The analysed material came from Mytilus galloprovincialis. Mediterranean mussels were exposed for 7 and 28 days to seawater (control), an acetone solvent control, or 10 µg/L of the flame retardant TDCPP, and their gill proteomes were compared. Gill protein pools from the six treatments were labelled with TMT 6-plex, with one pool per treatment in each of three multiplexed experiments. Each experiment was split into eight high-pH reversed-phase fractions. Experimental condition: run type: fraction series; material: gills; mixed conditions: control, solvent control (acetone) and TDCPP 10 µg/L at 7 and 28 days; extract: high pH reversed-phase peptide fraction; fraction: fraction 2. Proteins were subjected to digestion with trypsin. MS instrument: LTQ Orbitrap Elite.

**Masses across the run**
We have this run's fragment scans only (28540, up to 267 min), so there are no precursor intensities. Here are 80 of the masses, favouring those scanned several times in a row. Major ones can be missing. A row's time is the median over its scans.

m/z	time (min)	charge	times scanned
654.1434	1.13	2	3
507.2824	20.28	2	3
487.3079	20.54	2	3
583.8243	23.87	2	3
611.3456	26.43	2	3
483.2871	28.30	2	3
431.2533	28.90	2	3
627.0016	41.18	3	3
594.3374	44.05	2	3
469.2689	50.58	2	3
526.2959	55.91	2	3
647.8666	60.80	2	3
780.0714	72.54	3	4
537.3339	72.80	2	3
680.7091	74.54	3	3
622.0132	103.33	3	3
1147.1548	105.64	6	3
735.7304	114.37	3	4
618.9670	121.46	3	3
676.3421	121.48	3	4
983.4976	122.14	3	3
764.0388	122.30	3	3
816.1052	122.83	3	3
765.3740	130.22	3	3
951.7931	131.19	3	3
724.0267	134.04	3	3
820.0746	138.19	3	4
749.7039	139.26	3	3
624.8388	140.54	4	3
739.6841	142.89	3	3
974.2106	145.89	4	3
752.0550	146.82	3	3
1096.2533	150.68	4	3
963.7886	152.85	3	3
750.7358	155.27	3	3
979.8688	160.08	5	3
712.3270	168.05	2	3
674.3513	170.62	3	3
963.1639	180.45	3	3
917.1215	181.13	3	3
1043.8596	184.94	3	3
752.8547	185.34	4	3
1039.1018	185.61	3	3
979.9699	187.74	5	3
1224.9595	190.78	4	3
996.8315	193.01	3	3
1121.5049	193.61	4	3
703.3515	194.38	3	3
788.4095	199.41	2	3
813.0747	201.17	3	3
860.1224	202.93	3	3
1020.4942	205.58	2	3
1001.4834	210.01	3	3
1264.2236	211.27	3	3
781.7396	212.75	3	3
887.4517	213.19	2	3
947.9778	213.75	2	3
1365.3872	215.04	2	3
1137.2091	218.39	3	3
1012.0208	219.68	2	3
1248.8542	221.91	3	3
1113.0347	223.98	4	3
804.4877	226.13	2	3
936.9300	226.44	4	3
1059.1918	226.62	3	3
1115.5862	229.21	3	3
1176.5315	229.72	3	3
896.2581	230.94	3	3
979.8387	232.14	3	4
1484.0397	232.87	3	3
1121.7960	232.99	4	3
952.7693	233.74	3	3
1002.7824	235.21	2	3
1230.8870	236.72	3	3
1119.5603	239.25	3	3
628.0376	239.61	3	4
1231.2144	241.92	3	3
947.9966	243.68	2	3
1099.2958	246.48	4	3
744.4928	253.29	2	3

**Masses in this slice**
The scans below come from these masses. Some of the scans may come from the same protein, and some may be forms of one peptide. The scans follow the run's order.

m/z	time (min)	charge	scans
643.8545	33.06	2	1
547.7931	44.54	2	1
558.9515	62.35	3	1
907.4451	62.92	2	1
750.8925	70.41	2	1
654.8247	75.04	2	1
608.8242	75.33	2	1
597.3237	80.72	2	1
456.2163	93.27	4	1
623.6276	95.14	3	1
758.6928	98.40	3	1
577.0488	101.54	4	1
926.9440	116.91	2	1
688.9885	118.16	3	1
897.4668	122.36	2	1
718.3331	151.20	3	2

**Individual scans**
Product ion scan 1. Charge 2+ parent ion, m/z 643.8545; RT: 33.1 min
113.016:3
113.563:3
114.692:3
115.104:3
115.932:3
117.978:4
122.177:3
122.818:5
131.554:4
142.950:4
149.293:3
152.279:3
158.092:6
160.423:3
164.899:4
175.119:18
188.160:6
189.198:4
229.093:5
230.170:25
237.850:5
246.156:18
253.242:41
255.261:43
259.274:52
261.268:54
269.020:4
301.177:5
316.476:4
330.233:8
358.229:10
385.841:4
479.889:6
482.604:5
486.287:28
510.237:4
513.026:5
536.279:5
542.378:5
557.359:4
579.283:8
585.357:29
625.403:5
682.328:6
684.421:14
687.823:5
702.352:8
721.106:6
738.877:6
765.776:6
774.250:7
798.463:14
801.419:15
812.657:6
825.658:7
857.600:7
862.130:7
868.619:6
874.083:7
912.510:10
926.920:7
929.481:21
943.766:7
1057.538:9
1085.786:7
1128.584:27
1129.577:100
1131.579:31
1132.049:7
Suggested sequence: [TMT6plex]-QQVVNNEAR (almost certain, 99%)
Ions assigned: [(158.092, "y1-NH3+"), (175.119, "y1+"), (230.170, "cleaved tag"), (246.156, "y2+"), (330.233, "a1+"), (358.229, "b1+"), (486.287, "b2+"), (557.359, "a3+"), (585.357, "b3+"), (684.421, "b4+"), (702.352, "y6+"), (798.463, "b5+"), (801.419, "y7+"), (912.510, "b6+"), (929.481, "y8+")]

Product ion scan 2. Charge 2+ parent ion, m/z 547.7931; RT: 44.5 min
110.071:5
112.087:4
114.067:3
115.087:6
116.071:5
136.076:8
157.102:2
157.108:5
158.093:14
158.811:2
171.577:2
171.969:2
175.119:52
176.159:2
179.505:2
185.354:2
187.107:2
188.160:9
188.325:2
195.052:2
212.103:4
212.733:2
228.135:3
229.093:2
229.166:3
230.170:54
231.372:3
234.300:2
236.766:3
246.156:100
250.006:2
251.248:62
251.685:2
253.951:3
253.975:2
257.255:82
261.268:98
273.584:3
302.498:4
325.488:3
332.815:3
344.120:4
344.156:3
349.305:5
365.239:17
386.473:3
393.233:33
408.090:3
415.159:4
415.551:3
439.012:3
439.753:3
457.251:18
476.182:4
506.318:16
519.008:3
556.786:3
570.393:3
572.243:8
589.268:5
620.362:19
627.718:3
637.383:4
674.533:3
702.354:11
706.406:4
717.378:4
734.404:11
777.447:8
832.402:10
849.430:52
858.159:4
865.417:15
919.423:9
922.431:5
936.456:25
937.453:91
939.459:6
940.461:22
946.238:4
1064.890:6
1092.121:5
Suggested sequence: unassigned

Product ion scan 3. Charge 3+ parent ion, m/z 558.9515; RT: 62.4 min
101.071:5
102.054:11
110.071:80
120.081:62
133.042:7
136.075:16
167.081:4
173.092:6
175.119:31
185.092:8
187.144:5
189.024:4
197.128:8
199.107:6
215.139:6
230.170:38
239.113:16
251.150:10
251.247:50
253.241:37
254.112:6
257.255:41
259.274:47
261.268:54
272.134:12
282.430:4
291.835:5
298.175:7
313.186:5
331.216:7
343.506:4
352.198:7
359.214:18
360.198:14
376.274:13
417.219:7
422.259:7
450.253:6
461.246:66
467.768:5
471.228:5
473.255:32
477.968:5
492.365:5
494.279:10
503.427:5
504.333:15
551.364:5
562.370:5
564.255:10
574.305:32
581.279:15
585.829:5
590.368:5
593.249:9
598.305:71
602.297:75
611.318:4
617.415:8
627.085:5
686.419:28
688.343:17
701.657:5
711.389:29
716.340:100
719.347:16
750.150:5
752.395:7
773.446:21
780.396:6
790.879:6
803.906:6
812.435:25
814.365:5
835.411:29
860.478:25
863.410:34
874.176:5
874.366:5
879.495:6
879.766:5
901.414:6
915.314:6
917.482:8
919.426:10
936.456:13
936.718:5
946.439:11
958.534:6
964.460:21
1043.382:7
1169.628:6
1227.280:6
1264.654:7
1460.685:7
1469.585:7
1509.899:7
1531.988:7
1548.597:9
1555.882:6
Suggested sequence: [TMT6plex]-ENENFTLHTANR (almost certain, 99%)
Ions assigned: [(102.054, "immonium E"), (110.071, "immonium H"), (120.081, "immonium F"), (173.092, "internal-TA"), (175.119, "y1+"), (187.144, "internal-TL-CO"), (197.128, "internal-TL-H2O"), (215.139, "internal-TL"), (230.170, "cleaved tag"), (239.113, "internal-HT"), (251.150, "internal-LH"), (272.134, "y2-NH3+"), (331.216, "a1+"), (352.198, "internal-TLH"), (359.214, "b1+"), (360.198, "y3+"), (461.246, "y4+"), (473.255, "b2+"), (574.305, "a3+"), (581.279, "y5-NH3+"), (598.305, "y5+"), (602.297, "b3+"), (688.343, "a4+"), (711.389, "y6+"), (716.340, "b4+"), (812.435, "y7+"), (835.411, "a5+"), (863.410, "b5+"), (936.456, "a6+"), (946.439, "b6-H2O+"), (964.460, "b6+")]

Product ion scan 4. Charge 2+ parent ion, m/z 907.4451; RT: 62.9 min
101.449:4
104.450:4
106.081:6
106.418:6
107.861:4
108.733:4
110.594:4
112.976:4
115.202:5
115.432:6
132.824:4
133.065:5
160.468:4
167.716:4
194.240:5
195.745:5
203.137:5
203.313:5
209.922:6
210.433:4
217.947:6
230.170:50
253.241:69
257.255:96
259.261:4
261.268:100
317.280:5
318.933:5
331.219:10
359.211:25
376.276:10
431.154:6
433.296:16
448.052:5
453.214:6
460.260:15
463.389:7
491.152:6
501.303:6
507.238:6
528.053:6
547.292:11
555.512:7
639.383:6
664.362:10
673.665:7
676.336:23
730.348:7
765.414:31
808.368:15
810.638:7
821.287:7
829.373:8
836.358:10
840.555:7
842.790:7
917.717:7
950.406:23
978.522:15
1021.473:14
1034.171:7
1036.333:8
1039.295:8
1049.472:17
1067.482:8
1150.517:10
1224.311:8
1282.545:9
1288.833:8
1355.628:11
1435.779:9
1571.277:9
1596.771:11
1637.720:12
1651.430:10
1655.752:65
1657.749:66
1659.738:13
Suggested sequence: [TMT6plex]-ETSEC[Carbamidomethyl]GGVTC[Carbamidomethyl]AGK[TMT6plex] (almost certain, 99%)
Ions assigned: [(230.170, "cleaved tag"), (331.219, "a1+"), (359.211, "b1+"), (376.276, "y1+"), (433.296, "y2+"), (460.260, "b2+"), (547.292, "b3+"), (664.362, "y4+"), (676.336, "b4+"), (765.414, "y5+"), (808.368, "a5+"), (836.358, "b5+"), (950.406, "b7+"), (978.522, "y8+"), (1021.473, "a8+"), (1049.472, "b8+"), (1150.517, "b9+")]

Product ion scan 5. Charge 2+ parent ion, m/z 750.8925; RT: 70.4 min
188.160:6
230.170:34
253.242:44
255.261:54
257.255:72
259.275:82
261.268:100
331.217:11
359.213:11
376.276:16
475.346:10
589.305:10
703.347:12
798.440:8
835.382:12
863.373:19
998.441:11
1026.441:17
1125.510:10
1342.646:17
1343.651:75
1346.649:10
Suggested sequence: [TMT6plex]-ETENC[Carbamidomethyl]YVK[TMT6plex] (almost certain, 99%)
Ions assigned: [(230.170, "cleaved tag"), (331.217, "a1+"), (359.213, "b1+"), (376.276, "y1+"), (475.346, "y2+"), (589.305, "b3+"), (703.347, "b4+"), (798.440, "y4+"), (835.382, "a5+"), (863.373, "b5+"), (998.441, "a6+"), (1026.441, "b6+"), (1125.510, "b7+")]

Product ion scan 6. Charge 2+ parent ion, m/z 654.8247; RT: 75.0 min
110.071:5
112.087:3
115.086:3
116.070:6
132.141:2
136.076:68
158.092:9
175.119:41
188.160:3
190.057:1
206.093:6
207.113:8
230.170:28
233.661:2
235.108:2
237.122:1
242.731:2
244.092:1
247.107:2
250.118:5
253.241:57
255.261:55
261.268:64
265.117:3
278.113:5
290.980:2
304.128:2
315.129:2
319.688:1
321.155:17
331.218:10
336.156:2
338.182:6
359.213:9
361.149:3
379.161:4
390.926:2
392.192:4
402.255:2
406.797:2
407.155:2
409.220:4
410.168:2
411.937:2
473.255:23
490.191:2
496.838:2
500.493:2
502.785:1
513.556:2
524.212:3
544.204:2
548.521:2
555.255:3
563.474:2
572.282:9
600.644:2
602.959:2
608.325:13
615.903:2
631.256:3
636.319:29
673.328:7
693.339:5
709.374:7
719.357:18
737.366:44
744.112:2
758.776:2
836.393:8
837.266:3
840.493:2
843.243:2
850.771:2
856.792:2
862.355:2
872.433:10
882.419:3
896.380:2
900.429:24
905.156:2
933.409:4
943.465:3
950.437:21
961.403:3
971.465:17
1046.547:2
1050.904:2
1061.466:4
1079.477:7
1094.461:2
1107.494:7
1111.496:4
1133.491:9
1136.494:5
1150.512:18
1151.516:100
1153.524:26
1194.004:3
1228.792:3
Suggested sequence: [TMT6plex]-ENYTYAYR (almost certain, 99%)
Ions assigned: [(112.087, "immonium R-NH3"), (136.076, "immonium Y"), (158.092, "y1-NH3+"), (175.119, "y1+"), (207.113, "internal-YA-CO"), (230.170, "cleaved tag"), (235.108, "internal-YA"), (237.122, "internal-YT-CO"), (247.107, "internal-YT-H2O"), (250.118, "internal-NY-CO"), (265.117, "internal-YT"), (278.113, "internal-NY"), (321.155, "y2-NH3+"), (331.218, "a1+"), (336.156, "internal-TYA"), (338.182, "y2+"), (359.213, "b1+"), (361.149, "internal-NYT-H2O"), (379.161, "internal-NYT"), (392.192, "y3-NH3+"), (409.220, "y3+"), (473.255, "b2+"), (555.255, "y4-NH3+"), (572.282, "y4+"), (608.325, "a3+"), (636.319, "b3+"), (673.328, "y5+"), (709.374, "a4+"), (719.357, "b4-H2O+"), (737.366, "b4+"), (836.393, "y6+"), (872.433, "a5+"), (882.419, "b5-H2O+"), (900.429, "b5+"), (933.409, "y7-NH3+"), (943.465, "a6+"), (950.437, "y7+"), (971.465, "b6+")]

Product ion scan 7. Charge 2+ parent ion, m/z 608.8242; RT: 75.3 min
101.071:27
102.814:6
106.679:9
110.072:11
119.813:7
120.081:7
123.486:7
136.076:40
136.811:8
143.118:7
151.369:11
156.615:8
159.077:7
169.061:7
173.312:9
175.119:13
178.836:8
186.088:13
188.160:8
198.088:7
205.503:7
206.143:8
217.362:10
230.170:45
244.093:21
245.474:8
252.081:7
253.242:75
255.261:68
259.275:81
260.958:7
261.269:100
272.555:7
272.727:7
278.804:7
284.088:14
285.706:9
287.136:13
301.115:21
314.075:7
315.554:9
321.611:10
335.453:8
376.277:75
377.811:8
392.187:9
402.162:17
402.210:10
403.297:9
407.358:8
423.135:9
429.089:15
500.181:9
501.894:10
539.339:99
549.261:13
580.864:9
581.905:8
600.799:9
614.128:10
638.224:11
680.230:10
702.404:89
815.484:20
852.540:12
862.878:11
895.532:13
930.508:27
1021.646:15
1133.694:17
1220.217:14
Suggested sequence: TGQDLYYK[TMT6plex] (almost certain, 99%)
Ions assigned: [(101.071, "immonium Q"), (136.076, "immonium Y"), (159.077, "b2+"), (230.170, "cleaved tag"), (287.136, "b3+"), (301.115, "internal-GQD"), (376.277, "y1+"), (402.162, "b4+"), (539.339, "y2+"), (702.404, "y3+"), (815.484, "y4+"), (930.508, "y5+")]

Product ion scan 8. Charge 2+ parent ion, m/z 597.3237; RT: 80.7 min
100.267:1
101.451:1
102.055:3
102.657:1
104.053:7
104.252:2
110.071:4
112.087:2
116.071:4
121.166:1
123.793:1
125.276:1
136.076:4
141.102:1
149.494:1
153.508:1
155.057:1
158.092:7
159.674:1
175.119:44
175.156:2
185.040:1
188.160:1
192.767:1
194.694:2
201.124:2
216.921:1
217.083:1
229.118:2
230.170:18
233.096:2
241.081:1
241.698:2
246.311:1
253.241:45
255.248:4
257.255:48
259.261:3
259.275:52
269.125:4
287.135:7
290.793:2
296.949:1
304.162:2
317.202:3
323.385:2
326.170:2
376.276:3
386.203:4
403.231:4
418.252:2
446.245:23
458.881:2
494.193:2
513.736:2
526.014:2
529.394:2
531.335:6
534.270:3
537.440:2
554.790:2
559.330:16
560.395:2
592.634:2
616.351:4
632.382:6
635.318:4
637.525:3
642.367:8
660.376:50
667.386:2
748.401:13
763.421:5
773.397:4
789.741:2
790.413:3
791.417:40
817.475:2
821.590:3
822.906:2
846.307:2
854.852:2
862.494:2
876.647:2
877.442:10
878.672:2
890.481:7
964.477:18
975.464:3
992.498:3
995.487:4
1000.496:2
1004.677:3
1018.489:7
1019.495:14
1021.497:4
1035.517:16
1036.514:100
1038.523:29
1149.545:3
Suggested sequence: [TMT6plex]-SEITMVER (almost certain, 99%)
Ions assigned: [(102.055, "immonium E"), (104.053, "immonium M"), (112.087, "immonium R-NH3"), (158.092, "y1-NH3+"), (175.119, "y1+"), (230.170, "cleaved tag"), (287.135, "y2-NH3+"), (304.162, "y2+"), (317.202, "b1+"), (386.203, "y3-NH3+"), (403.231, "y3+"), (418.252, "a2+"), (446.245, "b2+"), (531.335, "a3+"), (534.270, "y4+"), (559.330, "b3+"), (632.382, "a4+"), (635.318, "y5+"), (642.367, "b4-H2O+"), (660.376, "b4+"), (748.401, "y6+"), (763.421, "a5+"), (791.417, "b5+"), (862.494, "a6+"), (877.442, "y7+"), (890.481, "b6+")]

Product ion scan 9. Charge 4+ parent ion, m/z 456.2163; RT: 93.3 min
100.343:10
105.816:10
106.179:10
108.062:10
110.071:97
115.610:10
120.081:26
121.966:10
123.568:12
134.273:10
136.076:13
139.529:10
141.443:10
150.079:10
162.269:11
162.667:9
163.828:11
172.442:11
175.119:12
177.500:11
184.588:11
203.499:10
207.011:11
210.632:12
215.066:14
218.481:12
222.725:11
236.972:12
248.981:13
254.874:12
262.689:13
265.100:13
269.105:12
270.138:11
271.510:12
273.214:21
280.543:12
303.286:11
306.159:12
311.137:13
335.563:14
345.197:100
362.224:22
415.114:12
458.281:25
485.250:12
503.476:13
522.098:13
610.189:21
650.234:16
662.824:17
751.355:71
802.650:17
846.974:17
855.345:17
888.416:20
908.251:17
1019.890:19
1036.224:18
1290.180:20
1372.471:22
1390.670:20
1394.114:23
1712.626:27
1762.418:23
Suggested sequence: [TMT6plex]-DITEDMHHEFYR (almost certain, 99%)
Ions assigned: [(110.071, "immonium H"), (120.081, "immonium F"), (136.076, "immonium Y"), (175.119, "y1+"), (345.197, "b1+"), (458.281, "b2+"), (485.250, "y3+"), (751.355, "y5+"), (888.416, "y6+")]

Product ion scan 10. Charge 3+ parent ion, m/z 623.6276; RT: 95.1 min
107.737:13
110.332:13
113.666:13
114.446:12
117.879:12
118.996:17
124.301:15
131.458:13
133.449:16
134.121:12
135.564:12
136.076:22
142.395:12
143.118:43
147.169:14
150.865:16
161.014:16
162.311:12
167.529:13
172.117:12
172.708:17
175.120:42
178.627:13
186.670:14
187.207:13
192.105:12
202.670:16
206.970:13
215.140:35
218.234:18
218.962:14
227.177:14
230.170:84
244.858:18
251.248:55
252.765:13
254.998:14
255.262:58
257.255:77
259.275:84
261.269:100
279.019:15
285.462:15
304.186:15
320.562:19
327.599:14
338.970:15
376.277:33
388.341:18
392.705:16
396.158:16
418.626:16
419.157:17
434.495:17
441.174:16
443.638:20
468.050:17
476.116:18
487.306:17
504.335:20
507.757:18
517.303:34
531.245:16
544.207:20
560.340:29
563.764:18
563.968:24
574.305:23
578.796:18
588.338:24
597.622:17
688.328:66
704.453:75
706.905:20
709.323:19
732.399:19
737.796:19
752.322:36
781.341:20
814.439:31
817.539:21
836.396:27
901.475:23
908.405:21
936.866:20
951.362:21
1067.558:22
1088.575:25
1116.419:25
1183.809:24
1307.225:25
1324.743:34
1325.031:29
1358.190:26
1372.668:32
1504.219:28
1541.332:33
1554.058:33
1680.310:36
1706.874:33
Suggested sequence: [TMT6plex]-MVGAGSGGDGVSDDIM[Oxidation]R (highly likely, 90%)
Ions assigned: [(175.120, "y1+"), (230.170, "cleaved tag"), (517.303, "b3+"), (560.340, "a4+"), (588.338, "b4+"), (688.328, "y6-CH4SO+"), (732.399, "b6+"), (752.322, "y6+"), (908.405, "y8+")]

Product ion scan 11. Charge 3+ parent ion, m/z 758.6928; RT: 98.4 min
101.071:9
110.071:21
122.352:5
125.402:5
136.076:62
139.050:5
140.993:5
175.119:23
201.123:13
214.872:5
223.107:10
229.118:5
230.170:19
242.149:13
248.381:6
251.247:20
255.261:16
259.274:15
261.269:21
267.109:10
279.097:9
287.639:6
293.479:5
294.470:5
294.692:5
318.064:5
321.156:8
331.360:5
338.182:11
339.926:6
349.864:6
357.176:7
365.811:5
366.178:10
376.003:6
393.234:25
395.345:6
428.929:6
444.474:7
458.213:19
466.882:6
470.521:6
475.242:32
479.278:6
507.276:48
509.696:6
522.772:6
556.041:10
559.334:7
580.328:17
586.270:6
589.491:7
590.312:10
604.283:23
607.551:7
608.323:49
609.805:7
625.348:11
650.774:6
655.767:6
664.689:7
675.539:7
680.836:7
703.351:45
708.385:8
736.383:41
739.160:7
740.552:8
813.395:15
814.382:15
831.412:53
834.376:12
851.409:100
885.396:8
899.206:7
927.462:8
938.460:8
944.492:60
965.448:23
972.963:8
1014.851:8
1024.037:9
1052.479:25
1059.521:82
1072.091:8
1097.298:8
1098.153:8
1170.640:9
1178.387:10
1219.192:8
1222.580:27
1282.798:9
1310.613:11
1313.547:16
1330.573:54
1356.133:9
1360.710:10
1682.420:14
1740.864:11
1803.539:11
Suggested sequence: [TMT6plex]-YNTQDNSYDLQVEHYR (almost certain, 99%)
Ions assigned: [(101.071, "immonium Q"), (110.071, "immonium H"), (136.076, "immonium Y"), (175.119, "y1+"), (201.123, "internal-DL-CO"), (229.118, "internal-DL"), (230.170, "cleaved tag"), (242.149, "internal-LQ"), (267.109, "internal-EH"), (279.097, "internal-YD"), (321.156, "y2-NH3+"), (338.182, "y2+"), (357.176, "internal-DLQ"), (366.178, "internal-VEH"), (393.234, "b1+"), (458.213, "y3-NH3+"), (475.242, "y3+"), (479.278, "a2+"), (507.276, "b2+"), (580.328, "a3+"), (586.270, "y4-H2O+"), (590.312, "b3-H2O+"), (604.283, "y4+"), (608.323, "b3+"), (703.351, "y5+"), (708.385, "a4+"), (736.383, "b4+"), (813.395, "y6-H2O+"), (814.382, "y6-NH3+"), (831.412, "y6+"), (834.376, "b5-NH3+"), (851.409, "b5+"), (927.462, "y7-NH3+"), (944.492, "y7+"), (965.448, "b6+"), (1052.479, "b7+"), (1059.521, "y8+"), (1222.580, "y9+"), (1313.547, "b9-NH3+"), (1330.573, "b9+")]

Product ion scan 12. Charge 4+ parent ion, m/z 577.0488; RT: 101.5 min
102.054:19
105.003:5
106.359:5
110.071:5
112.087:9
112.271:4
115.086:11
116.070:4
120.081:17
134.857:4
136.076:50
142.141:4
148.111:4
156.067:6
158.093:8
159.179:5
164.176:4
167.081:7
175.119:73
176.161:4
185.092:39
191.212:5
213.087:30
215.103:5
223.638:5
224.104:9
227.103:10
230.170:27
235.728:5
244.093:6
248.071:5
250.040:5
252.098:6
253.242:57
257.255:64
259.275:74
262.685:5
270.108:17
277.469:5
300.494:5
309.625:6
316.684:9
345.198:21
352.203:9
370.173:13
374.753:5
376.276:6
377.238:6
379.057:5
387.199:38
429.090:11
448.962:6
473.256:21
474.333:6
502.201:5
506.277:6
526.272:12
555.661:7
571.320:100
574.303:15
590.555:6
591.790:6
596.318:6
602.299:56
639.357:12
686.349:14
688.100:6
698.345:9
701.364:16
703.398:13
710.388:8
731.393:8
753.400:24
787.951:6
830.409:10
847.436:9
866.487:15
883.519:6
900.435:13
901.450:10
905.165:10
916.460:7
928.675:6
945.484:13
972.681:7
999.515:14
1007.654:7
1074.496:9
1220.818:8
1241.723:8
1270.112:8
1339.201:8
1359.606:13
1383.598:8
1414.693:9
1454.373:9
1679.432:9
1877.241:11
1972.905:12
Suggested sequence: [TMT6plex]-DQEVERGESYLNLRPDR (almost certain, 98%)
Ions assigned: [(102.054, "immonium E"), (112.087, "immonium R-NH3"), (136.076, "immonium Y"), (158.093, "y1-NH3+"), (175.119, "y1+"), (230.170, "cleaved tag"), (345.198, "b1+"), (370.173, "y3-NH3+"), (387.199, "y3+"), (473.256, "b2+"), (526.272, "y4-NH3+"), (574.303, "a3+"), (602.299, "b3+"), (639.357, "y5-NH3+"), (701.364, "b4+"), (753.400, "y6-NH3+"), (830.409, "b5+"), (866.487, "y7-NH3+"), (883.519, "y7+"), (999.515, "b15-H2O++")]

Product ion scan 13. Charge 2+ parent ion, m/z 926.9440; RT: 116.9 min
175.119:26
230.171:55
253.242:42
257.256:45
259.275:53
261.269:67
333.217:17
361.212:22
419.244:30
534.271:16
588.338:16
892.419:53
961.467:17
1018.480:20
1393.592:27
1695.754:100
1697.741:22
Compared with scan 10, this peptide measures about 15.99 Da lighter. Recurring here: that scan's b4+ and y1+. Shifted by that mass: scan 10's y8+ to 892.419.
Suggested sequence: [TMT6plex]-MVGAGSGGDGVSDDIMR (almost certain, 99%)
Ions assigned: [(175.119, "y1+"), (230.171, "cleaved tag"), (333.217, "a1+"), (361.212, "b1+"), (419.244, "y3+"), (534.271, "y4+"), (588.338, "b4+"), (892.419, "y8+"), (961.467, "b9+"), (1018.480, "b10+"), (1393.592, "y15+")]

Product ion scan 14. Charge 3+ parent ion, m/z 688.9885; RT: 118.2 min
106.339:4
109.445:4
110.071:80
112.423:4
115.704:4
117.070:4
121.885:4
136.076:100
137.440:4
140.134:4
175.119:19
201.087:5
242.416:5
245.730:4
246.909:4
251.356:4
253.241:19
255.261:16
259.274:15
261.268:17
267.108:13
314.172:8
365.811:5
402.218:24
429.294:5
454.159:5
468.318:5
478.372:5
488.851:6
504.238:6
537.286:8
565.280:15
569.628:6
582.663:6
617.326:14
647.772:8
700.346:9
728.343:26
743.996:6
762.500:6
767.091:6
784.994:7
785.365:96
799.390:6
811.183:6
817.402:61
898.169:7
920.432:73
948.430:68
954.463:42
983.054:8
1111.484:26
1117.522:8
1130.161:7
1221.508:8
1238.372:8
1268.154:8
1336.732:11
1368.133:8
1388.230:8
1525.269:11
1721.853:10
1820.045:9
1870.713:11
Suggested sequence: [TMT6plex]-GDYYGYYHEAIEAER (almost certain, 99%)
Ions assigned: [(110.071, "immonium H"), (136.076, "immonium Y"), (175.119, "y1+"), (201.087, "internal-EA"), (267.108, "internal-HE"), (314.172, "internal-EAI"), (402.218, "b2+"), (504.238, "y4+"), (537.286, "a3+"), (565.280, "b3+"), (617.326, "y5+"), (700.346, "a4+"), (728.343, "b4+"), (785.365, "b5+"), (799.390, "y7-H2O+"), (817.402, "y7+"), (920.432, "a6+"), (948.430, "b6+"), (954.463, "y8+"), (1111.484, "b7+"), (1117.522, "y9+")]

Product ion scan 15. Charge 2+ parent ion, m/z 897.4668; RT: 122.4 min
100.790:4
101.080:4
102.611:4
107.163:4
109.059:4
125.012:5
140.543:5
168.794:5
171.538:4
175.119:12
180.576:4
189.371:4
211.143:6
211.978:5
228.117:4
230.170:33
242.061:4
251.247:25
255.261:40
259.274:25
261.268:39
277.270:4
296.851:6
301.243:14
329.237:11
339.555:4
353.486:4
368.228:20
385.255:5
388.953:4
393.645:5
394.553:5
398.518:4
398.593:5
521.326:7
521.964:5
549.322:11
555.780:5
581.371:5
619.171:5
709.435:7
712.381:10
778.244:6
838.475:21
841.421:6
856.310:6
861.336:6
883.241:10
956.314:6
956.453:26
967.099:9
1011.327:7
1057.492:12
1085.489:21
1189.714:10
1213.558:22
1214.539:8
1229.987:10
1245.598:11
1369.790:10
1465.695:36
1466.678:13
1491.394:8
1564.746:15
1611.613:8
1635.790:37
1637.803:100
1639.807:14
Suggested sequence: [TMT6plex]-VGYYEDEQPVPLR (almost certain, 99%)
Ions assigned: [(175.119, "y1+"), (230.170, "cleaved tag"), (301.243, "a1+"), (329.237, "b1+"), (368.228, "y3-NH3+"), (385.255, "y3+"), (521.326, "a3+"), (549.322, "b3+"), (581.371, "y5+"), (709.435, "y6+"), (712.381, "b4+"), (838.475, "y7+"), (841.421, "b5+"), (956.453, "b6+"), (1085.489, "b7+"), (1213.558, "b8+"), (1245.598, "y10+"), (1465.695, "y12+")]

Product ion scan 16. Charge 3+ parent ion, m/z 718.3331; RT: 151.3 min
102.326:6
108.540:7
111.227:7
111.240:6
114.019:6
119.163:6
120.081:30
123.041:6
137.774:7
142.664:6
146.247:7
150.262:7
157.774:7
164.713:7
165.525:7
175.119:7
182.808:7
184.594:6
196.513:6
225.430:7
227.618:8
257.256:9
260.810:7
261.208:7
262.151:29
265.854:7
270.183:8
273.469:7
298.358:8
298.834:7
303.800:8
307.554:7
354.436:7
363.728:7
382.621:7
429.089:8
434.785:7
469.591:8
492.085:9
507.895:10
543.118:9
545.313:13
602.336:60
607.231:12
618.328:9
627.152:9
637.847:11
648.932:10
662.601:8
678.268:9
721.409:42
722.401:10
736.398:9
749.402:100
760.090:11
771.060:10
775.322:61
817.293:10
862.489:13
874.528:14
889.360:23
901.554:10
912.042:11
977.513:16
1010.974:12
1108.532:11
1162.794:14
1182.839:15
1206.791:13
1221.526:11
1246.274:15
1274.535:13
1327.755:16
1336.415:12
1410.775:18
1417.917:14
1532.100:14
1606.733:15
Suggested sequence: [TMT6plex]-DLSGFIDGTENPADDDSR (almost certain, 99%)
Ions assigned: [(120.081, "immonium F"), (175.119, "y1+"), (262.151, "y2+"), (545.313, "b3+"), (602.336, "b4+"), (607.231, "y5+"), (678.268, "y6+"), (721.409, "a5+"), (749.402, "b5+"), (775.322, "y7+"), (862.489, "b6+"), (889.360, "y8+"), (977.513, "b7+")]

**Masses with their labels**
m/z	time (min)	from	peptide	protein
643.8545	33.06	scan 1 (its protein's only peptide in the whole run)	[TMT6plex]-QQVVNNEAR	Optic atrophy protein 1 (A0A8B6EEU1) (rests on one peptide)
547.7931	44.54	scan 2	unlabelled	-
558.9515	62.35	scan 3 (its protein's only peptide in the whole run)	[TMT6plex]-ENENFTLHTANR	Serpin B (A0A8B6EWL8) (rests on one peptide)
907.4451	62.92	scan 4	[TMT6plex]-ETSEC[Carbamidomethyl]GGVTC[Carbamidomethyl]AGK[TMT6plex]	Metalloendopeptidase (A0A8B6CNH6)
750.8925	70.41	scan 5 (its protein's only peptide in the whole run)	[TMT6plex]-ETENC[Carbamidomethyl]YVK[TMT6plex]	Transglutaminase C-terminal domain-containing protein (A0A8B6FG43) (rests on one peptide)
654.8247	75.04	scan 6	[TMT6plex]-ENYTYAYR	Dyp-type peroxidase C-terminal domain-containing protein (A0A8B6GYJ9)
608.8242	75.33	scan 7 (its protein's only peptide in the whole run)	TGQDLYYK[TMT6plex]	Vacuolar protein sorting-associated protein 13A/C (A0A8B6GM30) (rests on one peptide)
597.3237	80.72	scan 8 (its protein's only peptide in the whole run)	[TMT6plex]-SEITMVER	Solute carrier family 25 (Mitochondrial phosphate transporter), member 23/24/25/41 (A0A8B6GJA5) (rests on one peptide)
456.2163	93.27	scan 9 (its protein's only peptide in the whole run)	[TMT6plex]-DITEDMHHEFYR	Heat shock protein 75 kDa, mitochondrial (A0A8B6CAW2) (rests on one peptide)
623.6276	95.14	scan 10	[TMT6plex]-MVGAGSGGDGVSDDIM[Oxidation]R	Dyp-type peroxidase C-terminal domain-containing protein (A0A8B6GYJ9)
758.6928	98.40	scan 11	[TMT6plex]-YNTQDNSYDLQVEHYR	Uncharacterized protein (A0A8B6CJU8)
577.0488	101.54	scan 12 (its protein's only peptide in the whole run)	[TMT6plex]-DQEVERGESYLNLRPDR	Aconitate hydratase, mitochondrial (A0A8B6CGZ3) (rests on one peptide)
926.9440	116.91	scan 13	[TMT6plex]-MVGAGSGGDGVSDDIMR	Dyp-type peroxidase C-terminal domain-containing protein (A0A8B6GYJ9)
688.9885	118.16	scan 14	[TMT6plex]-GDYYGYYHEAIEAER	Uncharacterized protein (A0A8B6F9E0)
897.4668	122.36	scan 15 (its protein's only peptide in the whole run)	[TMT6plex]-VGYYEDEQPVPLR	Uncharacterized protein (A0A3L5TSG4) (rests on one peptide)
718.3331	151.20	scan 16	[TMT6plex]-DLSGFIDGTENPADDDSR	Dyp-type peroxidase C-terminal domain-containing protein (A0A8B6GYJ9)

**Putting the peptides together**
- Scans 6, 10, 13 and 16: 3 peptides of Dyp-type peroxidase C-terminal domain-containing protein (MGAL_10B038734, A0A8B6GYJ9). These scans cover residues 156-163, 221-238 and 347-363 of its 385 residues.